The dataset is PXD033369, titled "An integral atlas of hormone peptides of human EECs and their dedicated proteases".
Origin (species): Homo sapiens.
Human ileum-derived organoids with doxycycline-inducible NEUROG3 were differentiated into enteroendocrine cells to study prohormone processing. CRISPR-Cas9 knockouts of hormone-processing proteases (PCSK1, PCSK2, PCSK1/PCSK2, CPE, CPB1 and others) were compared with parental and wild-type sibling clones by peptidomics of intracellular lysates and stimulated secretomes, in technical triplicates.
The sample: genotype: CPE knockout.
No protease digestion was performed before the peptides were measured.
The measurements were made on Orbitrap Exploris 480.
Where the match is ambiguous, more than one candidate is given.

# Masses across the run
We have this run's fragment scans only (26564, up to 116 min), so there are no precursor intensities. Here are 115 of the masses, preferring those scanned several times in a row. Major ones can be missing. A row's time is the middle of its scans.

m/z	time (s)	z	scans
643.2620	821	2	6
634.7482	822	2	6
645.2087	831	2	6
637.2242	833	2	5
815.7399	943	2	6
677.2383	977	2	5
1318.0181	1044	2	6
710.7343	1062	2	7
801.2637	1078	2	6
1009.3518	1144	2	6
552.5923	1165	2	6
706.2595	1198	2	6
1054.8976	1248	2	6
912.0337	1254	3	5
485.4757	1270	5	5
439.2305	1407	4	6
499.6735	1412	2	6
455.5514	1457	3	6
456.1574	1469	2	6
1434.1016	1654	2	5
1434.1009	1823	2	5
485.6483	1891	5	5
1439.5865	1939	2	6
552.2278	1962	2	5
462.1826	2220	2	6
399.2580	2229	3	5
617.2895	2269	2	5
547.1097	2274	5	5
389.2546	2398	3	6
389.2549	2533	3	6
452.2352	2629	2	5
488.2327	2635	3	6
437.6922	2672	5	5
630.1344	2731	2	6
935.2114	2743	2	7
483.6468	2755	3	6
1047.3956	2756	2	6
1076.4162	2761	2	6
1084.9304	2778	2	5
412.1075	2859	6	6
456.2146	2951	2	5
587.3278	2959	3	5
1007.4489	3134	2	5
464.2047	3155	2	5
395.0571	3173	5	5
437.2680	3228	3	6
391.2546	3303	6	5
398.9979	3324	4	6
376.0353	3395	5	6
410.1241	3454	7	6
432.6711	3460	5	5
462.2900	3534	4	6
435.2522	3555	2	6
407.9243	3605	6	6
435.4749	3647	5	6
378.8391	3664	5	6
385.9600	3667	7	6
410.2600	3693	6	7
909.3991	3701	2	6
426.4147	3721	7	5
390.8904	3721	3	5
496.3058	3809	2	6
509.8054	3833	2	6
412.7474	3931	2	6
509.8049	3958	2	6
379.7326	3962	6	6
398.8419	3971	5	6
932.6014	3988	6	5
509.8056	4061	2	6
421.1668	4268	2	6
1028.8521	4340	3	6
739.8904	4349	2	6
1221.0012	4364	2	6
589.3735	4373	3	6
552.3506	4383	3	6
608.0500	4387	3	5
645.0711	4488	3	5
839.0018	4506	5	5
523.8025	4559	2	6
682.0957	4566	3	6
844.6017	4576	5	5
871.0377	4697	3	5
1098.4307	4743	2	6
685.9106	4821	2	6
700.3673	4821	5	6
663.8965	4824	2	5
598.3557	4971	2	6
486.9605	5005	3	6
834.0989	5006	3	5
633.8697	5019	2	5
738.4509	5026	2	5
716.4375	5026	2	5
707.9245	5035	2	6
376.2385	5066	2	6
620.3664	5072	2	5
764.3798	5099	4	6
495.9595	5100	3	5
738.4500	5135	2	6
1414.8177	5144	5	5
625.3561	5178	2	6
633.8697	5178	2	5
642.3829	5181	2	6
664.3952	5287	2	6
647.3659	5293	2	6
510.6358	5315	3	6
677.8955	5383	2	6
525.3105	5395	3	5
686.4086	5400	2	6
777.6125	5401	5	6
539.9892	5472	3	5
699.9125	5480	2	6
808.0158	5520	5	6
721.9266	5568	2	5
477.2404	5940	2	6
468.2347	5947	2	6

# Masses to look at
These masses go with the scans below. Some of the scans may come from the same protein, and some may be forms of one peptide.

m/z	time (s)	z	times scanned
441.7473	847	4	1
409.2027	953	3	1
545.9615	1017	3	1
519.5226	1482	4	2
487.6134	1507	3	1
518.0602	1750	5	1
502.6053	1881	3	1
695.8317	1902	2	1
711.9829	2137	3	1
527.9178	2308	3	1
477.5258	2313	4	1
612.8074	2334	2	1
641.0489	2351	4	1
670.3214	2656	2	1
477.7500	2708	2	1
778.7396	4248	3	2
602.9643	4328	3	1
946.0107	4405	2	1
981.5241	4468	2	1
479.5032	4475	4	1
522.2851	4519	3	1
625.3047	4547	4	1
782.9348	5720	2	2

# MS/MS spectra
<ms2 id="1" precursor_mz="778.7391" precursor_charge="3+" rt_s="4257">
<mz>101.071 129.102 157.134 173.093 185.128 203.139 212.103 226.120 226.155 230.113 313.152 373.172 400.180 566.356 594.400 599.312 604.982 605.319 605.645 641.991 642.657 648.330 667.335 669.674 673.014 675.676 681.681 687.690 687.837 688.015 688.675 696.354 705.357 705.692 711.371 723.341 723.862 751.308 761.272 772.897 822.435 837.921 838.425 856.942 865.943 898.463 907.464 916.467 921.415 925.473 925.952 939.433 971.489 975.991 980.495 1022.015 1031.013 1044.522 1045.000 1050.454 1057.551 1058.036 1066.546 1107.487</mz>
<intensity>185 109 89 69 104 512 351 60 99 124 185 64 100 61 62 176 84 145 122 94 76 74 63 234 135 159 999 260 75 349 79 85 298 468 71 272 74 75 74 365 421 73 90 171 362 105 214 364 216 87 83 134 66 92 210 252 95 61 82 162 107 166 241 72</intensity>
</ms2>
Sequences that fit: {"DKEAC(cam)FAVEGPKLVVSTQTALA": "almost certain"}
Protein: Albumin (ALB, P02769, Bos taurus), a common contaminant
Assignments: 203.139: y2, 373.172: b3, 751.308: b6, 921.415: b8, 1050.454: b9, 1107.487: b10, 772.897: b14^2+, 822.435: b15^2+, 865.943: b16^2+, 916.467: b17^2+, 980.495: b18^2+, 1031.013: b19^2+, 1066.546: b20^2+, 185.128: y2-18, 226.120: b2-18, 856.942: b16-18^2+, 907.464: b17-18^2+, 971.489: b18-18^2+, 1022.015: b19-18^2+, 1058.036: b20-17^2+, 101.071: imm Q

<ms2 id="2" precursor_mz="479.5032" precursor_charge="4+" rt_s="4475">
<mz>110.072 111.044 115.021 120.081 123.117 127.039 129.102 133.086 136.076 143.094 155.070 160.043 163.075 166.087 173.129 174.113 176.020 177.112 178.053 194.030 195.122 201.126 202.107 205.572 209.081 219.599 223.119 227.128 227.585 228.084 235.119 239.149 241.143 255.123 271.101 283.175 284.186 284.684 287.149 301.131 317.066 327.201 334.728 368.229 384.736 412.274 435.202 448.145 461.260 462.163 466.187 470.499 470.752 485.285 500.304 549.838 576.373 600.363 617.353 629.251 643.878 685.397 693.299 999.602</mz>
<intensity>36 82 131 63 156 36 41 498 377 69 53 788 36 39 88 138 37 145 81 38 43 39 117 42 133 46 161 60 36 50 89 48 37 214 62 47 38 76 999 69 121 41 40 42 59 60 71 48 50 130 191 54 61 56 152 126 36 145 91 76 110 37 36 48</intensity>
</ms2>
Sequences that fit: {"PHAC(cam)YSTVFDKLKHLV": "highly likely"}
Protein: Albumin (ALB, P02769, Bos taurus), a common contaminant
Assignments: 368.229: y3, 999.602: y8, 500.304: y8^2+, 549.838: y9^2+, 600.363: y10^2+, 643.878: y11^2+, 235.119: b2, 466.187: b4, 629.251: b5, 110.072: imm H, 120.081: imm F, 136.076: imm Y

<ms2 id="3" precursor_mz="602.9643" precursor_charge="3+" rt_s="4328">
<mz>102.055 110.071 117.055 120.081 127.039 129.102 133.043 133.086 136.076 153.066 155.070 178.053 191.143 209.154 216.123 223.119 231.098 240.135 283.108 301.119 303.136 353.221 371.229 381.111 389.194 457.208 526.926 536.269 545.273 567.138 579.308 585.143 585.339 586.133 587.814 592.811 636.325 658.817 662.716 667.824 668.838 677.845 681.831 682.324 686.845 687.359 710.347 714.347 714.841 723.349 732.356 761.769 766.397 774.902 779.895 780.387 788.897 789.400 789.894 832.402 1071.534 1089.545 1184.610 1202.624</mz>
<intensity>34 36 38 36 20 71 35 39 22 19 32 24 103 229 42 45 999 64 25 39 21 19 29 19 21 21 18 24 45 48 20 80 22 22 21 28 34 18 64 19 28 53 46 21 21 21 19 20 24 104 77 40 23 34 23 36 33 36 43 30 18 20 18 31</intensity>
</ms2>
Sequences that fit: {"EKLFTFHADIC(cam)TLPD": "highly likely"}
Protein: Albumin (ALB, P02769, Bos taurus), a common contaminant
Assignments: 231.098: y2, 371.229: b3, 1089.545: b9, 545.273: b9^2+, 1202.624: b10, 681.831: b11^2+, 732.356: b12^2+, 788.897: b13^2+, 240.135: b2-18, 353.221: b3-18, 1071.534: b9-18, 536.269: b9-18^2+, 1184.610: b10-18, 592.811: b10-18^2+, 723.349: b12-18^2+, 779.895: b13-18^2+, 780.387: b13-17^2+, 102.055: a1, 110.071: imm H, 120.081: imm F, 133.043: imm C(cam), 789.400: b13^2+ M+1

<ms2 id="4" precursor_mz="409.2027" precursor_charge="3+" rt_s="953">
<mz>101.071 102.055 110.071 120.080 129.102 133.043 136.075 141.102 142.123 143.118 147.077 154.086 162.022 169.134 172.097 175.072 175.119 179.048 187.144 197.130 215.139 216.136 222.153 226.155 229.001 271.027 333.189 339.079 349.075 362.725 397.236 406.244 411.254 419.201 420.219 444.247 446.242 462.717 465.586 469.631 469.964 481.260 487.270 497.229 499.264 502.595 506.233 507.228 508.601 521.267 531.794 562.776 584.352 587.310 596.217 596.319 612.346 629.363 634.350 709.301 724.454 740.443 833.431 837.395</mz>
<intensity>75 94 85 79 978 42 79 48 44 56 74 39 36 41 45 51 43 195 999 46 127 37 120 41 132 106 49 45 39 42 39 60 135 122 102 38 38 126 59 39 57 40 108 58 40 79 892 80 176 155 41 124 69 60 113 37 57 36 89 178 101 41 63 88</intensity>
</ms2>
Sequences that fit: {"TISSKLKEC(cam)C(cam)": "almost certain"}
Protein: Albumin (ALB, P02769, Bos taurus), a common contaminant
Assignments: 179.048: y1, 339.079: y2, 596.217: y4, 709.301: y5, 837.395: y6, 419.201: y6^2+, 462.717: y7^2+, 506.233: y8^2+, 562.776: y9^2+, 215.139: b2, 497.229: y8-18^2+, 197.130: b2-18, 187.144: a2, 147.077: int(SS-28), 175.072: int(SS), 216.136: int(SK), 102.055: imm E, 133.043: imm C(cam)

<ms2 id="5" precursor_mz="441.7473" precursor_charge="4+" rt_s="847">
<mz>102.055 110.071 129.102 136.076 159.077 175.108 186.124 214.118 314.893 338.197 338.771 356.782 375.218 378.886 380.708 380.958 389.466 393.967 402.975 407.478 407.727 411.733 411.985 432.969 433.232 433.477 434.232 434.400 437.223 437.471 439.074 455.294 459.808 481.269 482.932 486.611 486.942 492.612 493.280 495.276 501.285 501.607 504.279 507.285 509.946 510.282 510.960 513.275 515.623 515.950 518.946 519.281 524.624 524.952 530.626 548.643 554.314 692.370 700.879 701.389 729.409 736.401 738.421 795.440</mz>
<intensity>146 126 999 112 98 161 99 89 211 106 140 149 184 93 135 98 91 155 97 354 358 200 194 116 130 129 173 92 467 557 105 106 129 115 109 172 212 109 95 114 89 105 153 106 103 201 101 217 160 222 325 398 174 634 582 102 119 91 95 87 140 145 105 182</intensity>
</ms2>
Sequences that fit: {"KNVIKEKYGKDATNVG": "about even"}
Protein: Alpha-enolase (ENO1, P06733), if the peptide is right
Assignments: 175.108: y2, 437.223: y12^3+, 455.294: b4, 738.421: b13^2+, 492.612: b13^3+, 795.440: b14^2+, 530.626: b14^3+, 729.409: b13-18^2+, 102.055: imm E, 136.076: imm Y

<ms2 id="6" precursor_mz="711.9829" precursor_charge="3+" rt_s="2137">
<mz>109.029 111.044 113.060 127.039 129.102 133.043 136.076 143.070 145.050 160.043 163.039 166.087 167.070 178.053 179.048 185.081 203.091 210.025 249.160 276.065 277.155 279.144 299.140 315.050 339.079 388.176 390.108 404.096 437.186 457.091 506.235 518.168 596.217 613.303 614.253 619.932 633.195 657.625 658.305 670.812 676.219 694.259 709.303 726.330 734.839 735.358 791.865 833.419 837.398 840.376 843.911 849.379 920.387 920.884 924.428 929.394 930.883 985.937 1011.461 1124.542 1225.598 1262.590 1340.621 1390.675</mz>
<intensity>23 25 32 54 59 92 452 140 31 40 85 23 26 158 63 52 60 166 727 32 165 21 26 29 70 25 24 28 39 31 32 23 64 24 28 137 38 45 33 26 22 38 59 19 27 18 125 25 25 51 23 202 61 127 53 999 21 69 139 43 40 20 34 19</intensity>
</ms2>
Compared with scan 4, this peptide measures about 908.34 Da heavier. Shared peaks include scan 4's y1, y2, y4, y5, y6 and y8^2+.
Sequences that fit: {"YIC(cam)DNQDTISSKLKEC(cam)C(cam)": "almost certain"}
Protein: Albumin (ALB, P02769, Bos taurus), a common contaminant
Assignments: 179.048: y1, 339.079: y2, 596.217: y4, 709.303: y5, 837.398: y6, 924.428: y7, 1011.461: y8, 506.235: y8^2+, 1124.542: y9, 1225.598: y10, 613.303: y10^2+, 1340.621: y11, 670.812: y11^2+, 734.839: y12^2+, 791.865: y13^2+, 849.379: y14^2+, 929.394: y15^2+, 619.932: y15^3+, 985.937: y16^2+, 657.625: y16^3+, 277.155: b2, 437.186: b3, 726.330: y12-17^2+, 840.376: y14-18^2+, 920.387: y15-18^2+, 920.884: y15-17^2+, 249.160: a2, 276.065: int(C(cam)D), 390.108: int(C(cam)DN), 518.168: int(C(cam)DNQ), 133.043: imm C(cam), 136.076: imm Y

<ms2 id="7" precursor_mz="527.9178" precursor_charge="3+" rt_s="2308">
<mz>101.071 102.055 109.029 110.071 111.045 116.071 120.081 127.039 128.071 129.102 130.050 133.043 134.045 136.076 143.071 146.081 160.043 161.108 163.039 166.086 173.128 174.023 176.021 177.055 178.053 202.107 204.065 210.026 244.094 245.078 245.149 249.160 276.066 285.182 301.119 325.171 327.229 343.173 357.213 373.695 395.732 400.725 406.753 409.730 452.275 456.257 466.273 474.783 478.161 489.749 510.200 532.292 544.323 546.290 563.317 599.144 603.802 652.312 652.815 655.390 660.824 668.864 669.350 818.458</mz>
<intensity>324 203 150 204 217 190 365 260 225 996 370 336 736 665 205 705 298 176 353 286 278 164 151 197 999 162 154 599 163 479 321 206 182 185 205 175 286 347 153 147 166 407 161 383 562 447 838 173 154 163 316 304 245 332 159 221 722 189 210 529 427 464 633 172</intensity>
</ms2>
Sequences that fit: {"RADLAKYIC(cam)DNQD": "almost certain"}
Protein: Albumin (ALB, P02769, Bos taurus), a common contaminant
Assignments: 134.045: y1, 343.173: b3, 456.257: b4, 655.390: b6, 818.458: b7, 409.730: b7^2+, 466.273: b8^2+, 546.290: b9^2+, 603.802: b10^2+, 660.824: b11^2+, 244.094: y2-18, 245.078: y2-17, 400.725: b7-18^2+, 652.312: b11-17^2+, 101.071: imm Q, 133.043: imm C(cam), 136.076: imm Y, 652.815: b11-17^2+ M+1

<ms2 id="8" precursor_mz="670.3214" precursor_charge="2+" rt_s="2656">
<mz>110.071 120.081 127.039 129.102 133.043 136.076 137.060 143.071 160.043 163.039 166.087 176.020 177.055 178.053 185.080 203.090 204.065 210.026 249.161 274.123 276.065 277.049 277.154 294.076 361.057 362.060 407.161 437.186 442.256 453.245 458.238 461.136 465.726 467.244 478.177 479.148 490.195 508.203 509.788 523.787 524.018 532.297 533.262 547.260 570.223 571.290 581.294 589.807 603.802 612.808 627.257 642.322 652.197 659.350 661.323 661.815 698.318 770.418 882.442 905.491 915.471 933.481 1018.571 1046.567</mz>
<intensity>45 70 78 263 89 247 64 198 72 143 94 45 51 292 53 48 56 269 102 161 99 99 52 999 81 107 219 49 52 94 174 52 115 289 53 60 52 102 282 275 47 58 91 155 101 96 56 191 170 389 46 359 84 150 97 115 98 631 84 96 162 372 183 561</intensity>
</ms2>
Sequences that fit: {"DRADLAKYIC(cam)D": "almost certain"}
Protein: Albumin (ALB, P02769, Bos taurus), a common contaminant
Assignments: 294.076: y2, 407.161: y3, 570.223: y4, 698.318: y5, 882.442: y7, 612.808: y10^2+, 571.290: b5, 642.322: b6, 770.418: b7, 933.481: b8, 467.244: b8^2+, 1046.567: b9, 523.787: b9^2+, 603.802: b10^2+, 276.065: y2-18, 915.471: b8-18, 458.238: b8-18^2+, 905.491: a8, 1018.571: a9, 249.161: int(YI-28), 274.123: int(IC(cam)), 277.154: int(YI), 437.186: int(YIC(cam)), 133.043: imm C(cam), 136.076: imm Y

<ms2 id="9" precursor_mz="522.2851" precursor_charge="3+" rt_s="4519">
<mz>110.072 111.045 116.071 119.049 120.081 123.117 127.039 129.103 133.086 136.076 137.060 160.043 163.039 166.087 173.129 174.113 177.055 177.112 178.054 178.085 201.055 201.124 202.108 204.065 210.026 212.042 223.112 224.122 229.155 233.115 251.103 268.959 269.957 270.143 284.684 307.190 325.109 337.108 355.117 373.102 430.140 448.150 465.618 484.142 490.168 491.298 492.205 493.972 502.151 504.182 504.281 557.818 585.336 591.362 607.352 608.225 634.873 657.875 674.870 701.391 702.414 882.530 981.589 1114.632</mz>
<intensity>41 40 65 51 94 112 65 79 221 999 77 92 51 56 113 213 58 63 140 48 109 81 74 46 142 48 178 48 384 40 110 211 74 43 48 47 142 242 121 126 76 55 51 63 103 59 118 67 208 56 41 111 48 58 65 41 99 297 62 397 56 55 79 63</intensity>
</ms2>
Sequences that fit: {"YSTVFDKLKHLVD": "highly likely"}
Protein: Albumin (ALB, P02769, Bos taurus), a common contaminant
Assignments: 233.115: y2, 1114.632: y9, 557.818: y9^2+, 607.352: y10^2+, 657.875: y11^2+, 701.391: y12^2+, 251.103: b2, 504.281: int(FDKL), 110.072: imm H, 120.081: imm F, 136.076: imm Y

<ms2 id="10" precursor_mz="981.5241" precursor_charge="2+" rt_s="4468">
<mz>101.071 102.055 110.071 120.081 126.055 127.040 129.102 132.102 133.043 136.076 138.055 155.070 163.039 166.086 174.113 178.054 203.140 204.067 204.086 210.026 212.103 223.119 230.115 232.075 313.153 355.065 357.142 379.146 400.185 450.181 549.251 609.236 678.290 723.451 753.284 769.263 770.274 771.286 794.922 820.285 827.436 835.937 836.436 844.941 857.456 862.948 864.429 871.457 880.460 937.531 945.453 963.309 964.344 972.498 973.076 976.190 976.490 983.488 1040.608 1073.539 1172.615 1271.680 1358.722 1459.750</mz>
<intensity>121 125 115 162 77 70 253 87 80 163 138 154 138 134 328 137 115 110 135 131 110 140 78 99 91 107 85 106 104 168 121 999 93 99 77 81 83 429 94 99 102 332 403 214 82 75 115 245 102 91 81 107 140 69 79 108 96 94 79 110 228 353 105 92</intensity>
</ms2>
Compared with scan 1, this peptide measures about 372.16 Da lighter. Recurring here: that scan's y2. Shifted by that mass, divided by the ion's charge: scan 1's b6 to 379.146 (b3 here), b8 to 549.251 (b5 here), b9 to 678.290 (b6 here), b19^2+ to 844.941 (b16^2+ here), b20^2+ to 880.460 (b17^2+ here).
Sequences that fit: {"AC(cam)FAVEGPKLVVSTQTALA": "almost certain"}
Protein: Albumin (ALB, P02769, Bos taurus), a common contaminant
Assignments: 203.140: y2, 232.075: b2, 379.146: b3, 450.181: b4, 549.251: b5, 678.290: b6, 1073.539: b10, 1172.615: b11, 1271.680: b12, 1358.722: b13, 1459.750: b14, 844.941: b16^2+, 880.460: b17^2+, 835.937: b16-18^2+, 836.436: b16-17^2+, 871.457: b17-18^2+, 101.071: imm Q, 102.055: imm E, 120.081: imm F, 133.043: imm C(cam)

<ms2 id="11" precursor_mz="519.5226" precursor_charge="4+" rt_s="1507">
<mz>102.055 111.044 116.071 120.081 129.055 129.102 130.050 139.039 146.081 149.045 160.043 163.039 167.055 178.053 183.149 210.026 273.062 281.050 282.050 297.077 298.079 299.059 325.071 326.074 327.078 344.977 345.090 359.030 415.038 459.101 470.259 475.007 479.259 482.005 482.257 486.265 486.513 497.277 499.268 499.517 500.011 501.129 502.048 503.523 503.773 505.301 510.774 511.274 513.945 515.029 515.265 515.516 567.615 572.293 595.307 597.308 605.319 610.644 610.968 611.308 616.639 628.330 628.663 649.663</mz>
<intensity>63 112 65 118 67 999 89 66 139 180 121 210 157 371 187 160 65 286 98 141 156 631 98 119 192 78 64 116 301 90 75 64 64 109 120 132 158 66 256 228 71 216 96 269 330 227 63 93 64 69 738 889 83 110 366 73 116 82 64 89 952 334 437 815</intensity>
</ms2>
Sequences that fit: {"KVFGRC(cam)ELAAAM(ox)KRHGLD": "about even"}
Protein: Lysozyme C (LYZ, P00698, Gallus gallus), a common contaminant, if the peptide is right
Assignments: 597.308: y5, 567.615: y15^3+, 616.639: y16^3+, 649.663: y17^3+, 503.523: p-64^4+, 515.029: p-18^4+, 515.265: p-17^4+, 102.055: imm E, 120.081: imm F, 503.773: p-64^4+ M+1, 515.516: p-17^4+ M+1

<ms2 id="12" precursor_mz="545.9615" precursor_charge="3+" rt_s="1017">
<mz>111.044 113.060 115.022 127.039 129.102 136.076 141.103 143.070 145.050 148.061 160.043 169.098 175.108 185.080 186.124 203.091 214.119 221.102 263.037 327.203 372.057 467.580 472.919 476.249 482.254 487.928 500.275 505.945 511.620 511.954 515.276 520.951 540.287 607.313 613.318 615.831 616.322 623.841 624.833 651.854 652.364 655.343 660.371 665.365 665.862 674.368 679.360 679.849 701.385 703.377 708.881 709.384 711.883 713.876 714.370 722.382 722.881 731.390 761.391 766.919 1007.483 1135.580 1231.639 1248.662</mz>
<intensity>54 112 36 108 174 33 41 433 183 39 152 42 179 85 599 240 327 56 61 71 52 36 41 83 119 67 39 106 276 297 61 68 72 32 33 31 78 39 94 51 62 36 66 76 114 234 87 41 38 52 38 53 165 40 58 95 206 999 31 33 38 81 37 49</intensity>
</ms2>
Sequences that fit: {"NVIKEKYGKDATNVG": "highly likely"}
Protein: Alpha-enolase (ENO1, P06733)
Assignments: 175.108: y2, 655.343: y12^2+, 711.883: y13^2+, 214.119: b2, 327.203: b3, 623.841: b11^2+, 674.368: b12^2+, 731.390: b13^2+, 703.377: y13-17^2+, 665.365: b12-18^2+, 722.382: b13-18^2+, 722.881: b13-17^2+, 186.124: a2, 540.287: p-17^3+, 136.076: imm Y, 665.862: b12-18^2+ M+1

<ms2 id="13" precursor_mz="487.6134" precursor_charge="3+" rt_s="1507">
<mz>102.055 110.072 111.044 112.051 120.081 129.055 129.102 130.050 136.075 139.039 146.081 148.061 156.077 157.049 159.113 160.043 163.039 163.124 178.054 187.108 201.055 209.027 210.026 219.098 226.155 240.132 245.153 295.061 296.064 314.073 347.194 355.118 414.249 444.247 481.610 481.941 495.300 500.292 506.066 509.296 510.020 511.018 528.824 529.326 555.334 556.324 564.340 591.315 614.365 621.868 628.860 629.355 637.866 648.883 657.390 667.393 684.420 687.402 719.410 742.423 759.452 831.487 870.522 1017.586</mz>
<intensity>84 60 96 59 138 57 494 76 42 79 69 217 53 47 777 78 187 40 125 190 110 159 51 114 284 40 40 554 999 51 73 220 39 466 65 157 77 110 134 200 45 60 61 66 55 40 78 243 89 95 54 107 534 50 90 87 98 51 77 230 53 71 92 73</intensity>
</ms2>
Sequences that fit: {"SVARLSQKFPKAE": "almost certain"}
Protein: Albumin (ALB, P02769, Bos taurus), a common contaminant
Assignments: 148.061: y1, 219.098: y2, 347.194: y3, 444.247: y4, 591.315: y5, 719.410: y6, 637.866: y11^2+, 687.402: y12^2+, 187.108: b2, 414.249: b4, 614.365: b6, 742.423: b7, 870.522: b8, 1017.586: b9, 509.296: b9^2+, 621.868: b11^2+, 657.390: b12^2+, 130.050: y1-18, 628.860: y11-18^2+, 629.355: y11-17^2+, 240.132: b3-18, 500.292: b9-18^2+, 648.883: b12-17^2+, 159.113: a2, 481.610: p-18^3+, 481.941: p-17^3+, 226.155: int(PK), 102.055: imm E, 120.081: imm F

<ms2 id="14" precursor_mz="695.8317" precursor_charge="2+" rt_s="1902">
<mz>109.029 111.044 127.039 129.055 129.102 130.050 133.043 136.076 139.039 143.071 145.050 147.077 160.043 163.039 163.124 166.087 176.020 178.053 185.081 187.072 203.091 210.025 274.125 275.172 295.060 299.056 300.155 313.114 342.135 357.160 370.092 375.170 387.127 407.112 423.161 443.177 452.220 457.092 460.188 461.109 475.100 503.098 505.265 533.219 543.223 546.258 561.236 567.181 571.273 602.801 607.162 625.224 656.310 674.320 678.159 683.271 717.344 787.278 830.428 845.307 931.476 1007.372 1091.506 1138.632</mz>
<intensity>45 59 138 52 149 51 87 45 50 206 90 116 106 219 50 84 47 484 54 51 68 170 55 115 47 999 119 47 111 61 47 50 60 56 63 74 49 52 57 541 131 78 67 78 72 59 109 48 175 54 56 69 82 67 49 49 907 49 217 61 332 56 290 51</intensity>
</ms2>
Sequences that fit: {"ADIC(cam)TLPDTEKQ": "almost certain"}
Protein: Albumin (ALB, P02769, Bos taurus), a common contaminant
Assignments: 147.077: y1, 275.172: y2, 505.265: y4, 717.344: y6, 830.428: y7, 931.476: y8, 1091.506: y9, 546.258: y9^2+, 602.801: y10^2+, 187.072: b2, 300.155: b3, 460.188: b4, 561.236: b5, 674.320: b6, 130.050: y1-17, 543.223: b5-18, 656.310: b6-18, 357.160: int(IC(cam)T-18), 375.170: int(IC(cam)T), 443.177: int(PDTE), 571.273: int(PDTEK), 133.043: imm C(cam)

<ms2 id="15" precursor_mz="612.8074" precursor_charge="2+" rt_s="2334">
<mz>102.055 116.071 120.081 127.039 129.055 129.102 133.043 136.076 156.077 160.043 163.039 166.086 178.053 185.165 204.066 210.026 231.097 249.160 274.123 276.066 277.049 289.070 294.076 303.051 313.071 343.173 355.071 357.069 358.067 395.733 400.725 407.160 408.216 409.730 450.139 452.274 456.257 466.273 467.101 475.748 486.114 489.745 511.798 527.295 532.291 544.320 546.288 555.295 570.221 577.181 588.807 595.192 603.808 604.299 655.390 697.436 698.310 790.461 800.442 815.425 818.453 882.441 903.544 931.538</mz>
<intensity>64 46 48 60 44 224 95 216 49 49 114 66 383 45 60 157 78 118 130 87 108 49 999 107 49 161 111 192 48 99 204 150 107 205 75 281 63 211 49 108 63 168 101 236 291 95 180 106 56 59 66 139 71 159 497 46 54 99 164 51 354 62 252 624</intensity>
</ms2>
Relative to scan 8, this peptide measures about 115.03 Da lighter. Recurring here: scan 8's y2, y3, y4 and y7. Shifted by that mass, divided by the ion's charge: scan 8's b5 to 456.257 (b4 here), b6 to 527.295 (b5 here), b7 to 655.390 (b6 here), b8 to 818.453 (b7 here), b8^2+ to 409.730 (b7^2+ here).
Sequences that fit: {"RADLAKYIC(cam)D": "almost certain"}
Protein: Albumin (ALB, P02769, Bos taurus), a common contaminant
Assignments: 294.076: y2, 407.160: y3, 570.221: y4, 882.441: y7, 343.173: b3, 456.257: b4, 527.295: b5, 655.390: b6, 818.453: b7, 409.730: b7^2+, 931.538: b8, 466.273: b8^2+, 546.288: b9^2+, 276.066: y2-18, 800.442: b7-18, 400.725: b7-18^2+, 790.461: a7, 903.544: a8, 603.808: p-18^2+, 604.299: p-17^2+, 274.123: int(IC(cam)), 133.043: imm C(cam), 136.076: imm Y

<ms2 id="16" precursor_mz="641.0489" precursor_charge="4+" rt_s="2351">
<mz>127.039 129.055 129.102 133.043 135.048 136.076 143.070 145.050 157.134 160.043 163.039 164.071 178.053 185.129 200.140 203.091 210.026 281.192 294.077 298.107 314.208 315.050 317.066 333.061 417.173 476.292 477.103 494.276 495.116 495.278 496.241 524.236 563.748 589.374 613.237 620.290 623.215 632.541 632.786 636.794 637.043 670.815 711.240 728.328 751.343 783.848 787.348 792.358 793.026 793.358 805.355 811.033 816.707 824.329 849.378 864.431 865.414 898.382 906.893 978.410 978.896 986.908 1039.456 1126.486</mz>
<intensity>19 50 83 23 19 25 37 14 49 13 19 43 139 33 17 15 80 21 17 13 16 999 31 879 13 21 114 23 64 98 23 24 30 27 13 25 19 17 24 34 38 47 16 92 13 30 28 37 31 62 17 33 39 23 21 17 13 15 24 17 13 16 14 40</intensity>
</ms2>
Sequences that fit: {"LAKYIC(cam)DNQDTISSKLKEC(cam)C(cam)D": "almost certain"}
Protein: Albumin (ALB, P02769, Bos taurus), a common contaminant
Assignments: 294.077: y2, 711.240: y5, 824.329: y6, 1039.456: y8, 1126.486: y9, 563.748: y9^2+, 620.290: y10^2+, 670.815: y11^2+, 728.328: y12^2+, 792.358: y13^2+, 849.378: y14^2+, 906.893: y15^2+, 986.908: y16^2+, 793.026: y19^3+, 816.707: y20^3+, 185.129: b2, 476.292: b4, 589.374: b5, 864.431: b7, 783.848: y13-17^2+, 898.382: y15-17^2+, 157.134: a2, 636.794: p-17^4+, 133.043: imm C(cam), 136.076: imm Y, 637.043: p-17^4+ M+1, 793.358: y19^3+ M+1

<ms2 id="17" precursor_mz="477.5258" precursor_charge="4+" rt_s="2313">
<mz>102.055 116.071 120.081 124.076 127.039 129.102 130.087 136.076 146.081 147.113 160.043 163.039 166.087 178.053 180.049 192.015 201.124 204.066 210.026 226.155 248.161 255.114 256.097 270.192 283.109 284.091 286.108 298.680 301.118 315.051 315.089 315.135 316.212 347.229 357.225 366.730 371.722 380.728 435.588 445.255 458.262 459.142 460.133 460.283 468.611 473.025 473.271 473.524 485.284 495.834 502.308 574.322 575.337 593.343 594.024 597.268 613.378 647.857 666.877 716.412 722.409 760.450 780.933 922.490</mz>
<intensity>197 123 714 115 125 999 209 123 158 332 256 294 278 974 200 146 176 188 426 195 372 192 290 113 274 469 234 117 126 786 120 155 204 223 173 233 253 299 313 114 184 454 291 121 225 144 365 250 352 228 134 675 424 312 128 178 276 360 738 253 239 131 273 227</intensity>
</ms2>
Sequences that fit: {"RLSQKFPKAEFVEVTK": "almost certain"}
Protein: Albumin (ALB, P02769, Bos taurus), a common contaminant
Assignments: 147.113: y1, 248.161: y2, 347.229: y3, 575.337: y5, 722.409: y6, 922.490: y8, 574.322: y10^2+, 647.857: y11^2+, 270.192: b2, 357.225: b3, 485.284: b4, 613.378: b5, 760.450: b6, 380.728: b6^2+, 593.343: b10^2+, 666.877: b11^2+, 716.412: b12^2+, 780.933: b13^2+, 129.102: y1-18, 130.087: y1-17, 116.071: y2-17^2+, 458.262: y4-18, 298.680: b5-17^2+, 371.722: b6-18^2+, 473.025: p-18^4+, 473.271: p-17^4+, 201.124: int(LS), 226.155: int(PK), 102.055: imm E, 120.081: imm F, 473.524: p-17^4+ M+1

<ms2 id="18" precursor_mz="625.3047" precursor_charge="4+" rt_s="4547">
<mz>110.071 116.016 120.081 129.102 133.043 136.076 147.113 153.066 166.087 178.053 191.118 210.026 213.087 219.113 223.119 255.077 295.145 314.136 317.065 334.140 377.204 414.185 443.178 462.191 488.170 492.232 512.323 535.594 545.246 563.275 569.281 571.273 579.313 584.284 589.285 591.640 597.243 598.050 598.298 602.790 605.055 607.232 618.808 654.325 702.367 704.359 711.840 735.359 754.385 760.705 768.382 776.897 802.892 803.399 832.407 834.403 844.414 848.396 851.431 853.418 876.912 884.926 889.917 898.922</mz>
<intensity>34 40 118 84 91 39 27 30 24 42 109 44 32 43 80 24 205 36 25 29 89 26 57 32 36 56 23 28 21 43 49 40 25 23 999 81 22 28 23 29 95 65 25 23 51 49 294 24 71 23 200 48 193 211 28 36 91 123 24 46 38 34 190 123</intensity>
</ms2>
Sequences that fit: {"AFDEKLFTFHADIC(cam)TLPDTEK": "almost certain"}
Protein: Albumin (ALB, P02769, Bos taurus), a common contaminant
Assignments: 147.113: y1, 377.204: y3, 492.232: y4, 589.285: y5, 295.145: y5^2+, 702.367: y6, 760.705: y19^3+, 219.113: b2, 334.140: b3, 704.359: b6, 851.431: b7, 618.808: b10^2+, 654.325: b11^2+, 711.840: b12^2+, 768.382: b13^2+, 848.396: b14^2+, 898.922: b15^2+, 129.102: y1-18, 571.273: y5-18, 834.403: b7-17, 889.917: b15-18^2+, 191.118: a2, 213.087: int(PD), 314.136: int(PDT), 443.178: int(PDTE), 110.071: imm H, 120.081: imm F, 133.043: imm C(cam)

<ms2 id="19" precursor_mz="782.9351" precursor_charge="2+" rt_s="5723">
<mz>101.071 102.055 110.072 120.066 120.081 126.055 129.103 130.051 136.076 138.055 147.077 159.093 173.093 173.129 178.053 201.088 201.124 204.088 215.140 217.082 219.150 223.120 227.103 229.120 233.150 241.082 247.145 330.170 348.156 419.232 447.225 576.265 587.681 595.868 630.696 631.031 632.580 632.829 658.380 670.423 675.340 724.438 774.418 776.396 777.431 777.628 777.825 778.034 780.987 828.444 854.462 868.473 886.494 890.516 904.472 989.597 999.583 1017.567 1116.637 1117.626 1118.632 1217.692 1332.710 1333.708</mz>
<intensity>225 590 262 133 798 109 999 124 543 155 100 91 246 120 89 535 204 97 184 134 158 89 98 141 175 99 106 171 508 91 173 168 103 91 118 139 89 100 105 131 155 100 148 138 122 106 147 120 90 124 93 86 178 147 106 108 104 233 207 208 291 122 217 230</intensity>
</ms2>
Sequences that fit: {"AEFVEVTKLVTDLT": "highly likely"}
Protein: Albumin (ALB, P02769, Bos taurus), a common contaminant
Assignments: 120.066: y1, 233.150: y2, 890.516: y8, 989.597: y9, 1118.632: y10, 201.088: b2, 348.156: b3, 447.225: b4, 576.265: b5, 675.340: b6, 776.396: b7, 904.472: b8, 1017.567: b9, 1116.637: b10, 1217.692: b11, 1332.710: b12, 102.055: y1-18, 215.140: y2-18, 330.170: y3-18, 173.093: a2, 419.232: a4, 774.418: p-17^2+, 173.129: int(VT-28), 201.124: int(VT), 217.082: int(TD), 219.150: int(FV-28), 229.120: int(VE), 247.145: int(FV), 120.081: imm F, 1333.708: b12 M+1

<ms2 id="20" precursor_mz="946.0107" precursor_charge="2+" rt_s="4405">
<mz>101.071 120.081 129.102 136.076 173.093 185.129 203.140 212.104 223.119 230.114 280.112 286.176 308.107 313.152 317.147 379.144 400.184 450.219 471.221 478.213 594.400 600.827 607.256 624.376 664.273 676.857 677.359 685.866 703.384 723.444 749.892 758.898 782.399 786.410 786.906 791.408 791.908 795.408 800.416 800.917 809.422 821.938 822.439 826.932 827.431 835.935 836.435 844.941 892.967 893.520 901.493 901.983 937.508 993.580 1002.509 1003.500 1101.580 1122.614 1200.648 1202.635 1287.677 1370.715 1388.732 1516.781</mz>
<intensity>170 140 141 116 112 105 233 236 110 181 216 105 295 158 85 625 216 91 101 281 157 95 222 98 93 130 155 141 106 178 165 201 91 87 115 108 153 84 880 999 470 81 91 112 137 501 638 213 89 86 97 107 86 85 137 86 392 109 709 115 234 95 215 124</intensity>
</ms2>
Relative to scan 10, this peptide measures about 71.03 Da lighter. Shared peaks include that scan's y2. Moved by the same mass: scan 10's b5 to 478.213 (b4 here), b6 to 607.256 (b5 here), b10 to 1002.509 (b9 here), b11 to 1101.580 (b10 here), b12 to 1200.648 (b11 here).
Sequences that fit: {"C(cam)FAVEGPKLVVSTQTALA": "highly likely"}
Protein: Albumin (ALB, P02769, Bos taurus), a common contaminant
Assignments: 203.140: y2, 308.107: b2, 379.144: b3, 478.213: b4, 607.256: b5, 664.273: b6, 1002.509: b9, 1101.580: b10, 1200.648: b11, 600.827: b11^2+, 1287.677: b12, 1388.732: b13, 1516.781: b14, 758.898: b14^2+, 809.422: b15^2+, 844.941: b16^2+, 185.129: y2-18, 1370.715: b13-18, 685.866: b13-18^2+, 749.892: b14-18^2+, 800.416: b15-18^2+, 835.935: b16-18^2+, 892.967: b17-17^2+, 280.112: a2, 450.219: a4, 173.093: int(TA), 212.104: int(TQ-18), 230.114: int(TQ), 286.176: int(VVS), 317.147: int(STQ), 101.071: imm Q, 120.081: imm F, 800.917: b15-18^2+ M+1, 836.435: b16-18^2+ M+1

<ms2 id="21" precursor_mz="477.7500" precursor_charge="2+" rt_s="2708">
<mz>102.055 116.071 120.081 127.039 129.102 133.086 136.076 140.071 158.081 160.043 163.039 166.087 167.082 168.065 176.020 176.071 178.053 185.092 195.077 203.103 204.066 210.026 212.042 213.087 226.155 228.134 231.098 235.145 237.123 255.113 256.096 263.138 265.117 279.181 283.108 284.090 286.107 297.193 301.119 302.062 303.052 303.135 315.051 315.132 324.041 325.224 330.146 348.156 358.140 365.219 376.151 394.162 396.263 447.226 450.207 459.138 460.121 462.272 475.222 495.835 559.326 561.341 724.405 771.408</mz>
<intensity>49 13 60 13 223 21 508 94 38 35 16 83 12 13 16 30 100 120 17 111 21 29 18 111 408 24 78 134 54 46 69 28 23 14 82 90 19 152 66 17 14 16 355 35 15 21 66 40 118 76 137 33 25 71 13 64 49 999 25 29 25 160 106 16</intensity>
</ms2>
Sequences that fit: {"ETYVPKAF": "almost certain"}
Protein: Albumin (ALB, P02769, Bos taurus), a common contaminant
Assignments: 166.087: y1, 237.123: y2, 365.219: y3, 462.272: y4, 561.341: y5, 724.405: y6, 231.098: b2, 394.162: b3, 213.087: b2-18, 376.151: b3-18, 475.222: b4-18, 771.408: b7-18, 102.055: a1, 203.103: a2, 226.155: int(PK), 235.145: int(YV-28), 263.138: int(YV), 265.117: int(TY), 297.193: int(PKA), 325.224: int(VPK), 396.263: int(VPKA), 120.081: imm F, 136.076: imm Y

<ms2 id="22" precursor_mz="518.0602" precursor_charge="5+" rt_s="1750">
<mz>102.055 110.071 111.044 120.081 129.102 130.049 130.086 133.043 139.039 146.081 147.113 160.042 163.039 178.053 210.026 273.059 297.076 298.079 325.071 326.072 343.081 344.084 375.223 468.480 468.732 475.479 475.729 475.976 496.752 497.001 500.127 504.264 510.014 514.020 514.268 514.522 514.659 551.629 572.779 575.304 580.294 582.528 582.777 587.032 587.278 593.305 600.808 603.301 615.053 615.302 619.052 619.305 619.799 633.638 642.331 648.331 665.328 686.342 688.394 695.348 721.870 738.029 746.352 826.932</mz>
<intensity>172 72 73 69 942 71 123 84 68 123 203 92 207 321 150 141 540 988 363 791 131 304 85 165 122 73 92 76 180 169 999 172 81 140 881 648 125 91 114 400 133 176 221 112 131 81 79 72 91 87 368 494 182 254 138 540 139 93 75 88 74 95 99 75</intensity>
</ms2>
Sequences that fit: {"LKEC(cam)C(cam)DKPLLEKSHC(cam)IAEVEK": "almost certain"}
Protein: Albumin (ALB, P02769, Bos taurus), a common contaminant
Assignments: 147.113: y1, 375.223: y3, 504.264: y4, 575.304: y5, 688.394: y6, 600.808: y10^2+, 665.328: y11^2+, 721.870: y12^2+, 826.932: y14^2+, 551.629: y14^3+, 572.779: b9^2+, 580.294: b14^3+, 633.638: b15^3+, 738.029: b18^3+, 129.102: y1-18, 130.086: y1-17, 514.659: p-17^5+, 102.055: imm E, 110.071: imm H, 133.043: imm C(cam)

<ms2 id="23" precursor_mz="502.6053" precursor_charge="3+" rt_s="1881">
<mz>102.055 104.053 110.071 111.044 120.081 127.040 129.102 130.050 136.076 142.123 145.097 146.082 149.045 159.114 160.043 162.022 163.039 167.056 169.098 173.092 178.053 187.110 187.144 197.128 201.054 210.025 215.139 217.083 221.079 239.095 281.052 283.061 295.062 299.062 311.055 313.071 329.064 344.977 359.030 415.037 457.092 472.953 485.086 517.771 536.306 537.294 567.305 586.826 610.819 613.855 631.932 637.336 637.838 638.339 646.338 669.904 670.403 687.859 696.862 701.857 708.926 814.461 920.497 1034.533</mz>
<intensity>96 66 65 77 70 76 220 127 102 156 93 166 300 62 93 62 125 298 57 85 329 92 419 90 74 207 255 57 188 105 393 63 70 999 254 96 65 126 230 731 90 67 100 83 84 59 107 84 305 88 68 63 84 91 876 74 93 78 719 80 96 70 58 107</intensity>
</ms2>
Sequences that fit: {"ITASVNC(cam)AKKIVSD": "almost certain"}
Protein: Lysozyme C (LYZ, P00698, Gallus gallus), a common contaminant
Assignments: 221.079: y2, 920.497: y8, 1034.533: y9, 517.771: y9^2+, 567.305: y10^2+, 610.819: y11^2+, 646.338: y12^2+, 696.862: y13^2+, 215.139: b2, 537.294: b10^2+, 637.336: y12-18^2+, 687.859: y13-18^2+, 197.128: b2-18, 187.144: a2, 637.838: y12-18^2+ M+1, 638.339: y12-18^2+ M+2

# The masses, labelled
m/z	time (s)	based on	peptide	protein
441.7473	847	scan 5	KNVIKEKYGKDATNVG (uncertain)	ENO1, if the peptide is right
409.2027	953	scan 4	TISSKLKEC(cam)C(cam)	ALB of Bos taurus, a contaminant
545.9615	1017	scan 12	NVIKEKYGKDATNVG	ENO1
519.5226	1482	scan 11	KVFGRC(cam)ELAAAM(ox)KRHGLD (uncertain)	LYZ of Gallus gallus, a contaminant, if the peptide is right
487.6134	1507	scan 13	SVARLSQKFPKAE	ALB of Bos taurus, a contaminant
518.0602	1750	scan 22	LKEC(cam)C(cam)DKPLLEKSHC(cam)IAEVEK	ALB of Bos taurus, a contaminant
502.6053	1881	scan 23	ITASVNC(cam)AKKIVSD	LYZ of Gallus gallus, a contaminant
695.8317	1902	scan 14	ADIC(cam)TLPDTEKQ	ALB of Bos taurus, a contaminant
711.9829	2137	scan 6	YIC(cam)DNQDTISSKLKEC(cam)C(cam)	ALB of Bos taurus, a contaminant
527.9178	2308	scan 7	RADLAKYIC(cam)DNQD	ALB of Bos taurus, a contaminant
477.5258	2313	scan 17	RLSQKFPKAEFVEVTK	ALB of Bos taurus, a contaminant
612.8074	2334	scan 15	RADLAKYIC(cam)D	ALB of Bos taurus, a contaminant
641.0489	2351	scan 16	LAKYIC(cam)DNQDTISSKLKEC(cam)C(cam)D	ALB of Bos taurus, a contaminant
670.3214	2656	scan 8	DRADLAKYIC(cam)D	ALB of Bos taurus, a contaminant
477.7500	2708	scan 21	ETYVPKAF	ALB of Bos taurus, a contaminant
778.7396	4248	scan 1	DKEAC(cam)FAVEGPKLVVSTQTALA	ALB of Bos taurus, a contaminant
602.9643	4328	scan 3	EKLFTFHADIC(cam)TLPD	ALB of Bos taurus, a contaminant
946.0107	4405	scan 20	C(cam)FAVEGPKLVVSTQTALA	ALB of Bos taurus, a contaminant
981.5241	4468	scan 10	AC(cam)FAVEGPKLVVSTQTALA	ALB of Bos taurus, a contaminant
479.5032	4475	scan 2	PHAC(cam)YSTVFDKLKHLV	ALB of Bos taurus, a contaminant
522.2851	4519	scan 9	YSTVFDKLKHLVD	ALB of Bos taurus, a contaminant
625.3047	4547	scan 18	AFDEKLFTFHADIC(cam)TLPDTEK	ALB of Bos taurus, a contaminant
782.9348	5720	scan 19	AEFVEVTKLVTDLT	ALB of Bos taurus, a contaminant

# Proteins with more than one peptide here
- Scans 1, 2, 3, 4, 6, 7, 8, 9, 10, 13, 14, 15, 16, 17, 18, 19, 20, 21 and 22: 19 peptides of Albumin (ALB, P02769, Bos taurus), a common contaminant. These scans cover residues 238-262, 279-318, 389-405, 518-545 and 586-607 of its 607 residues.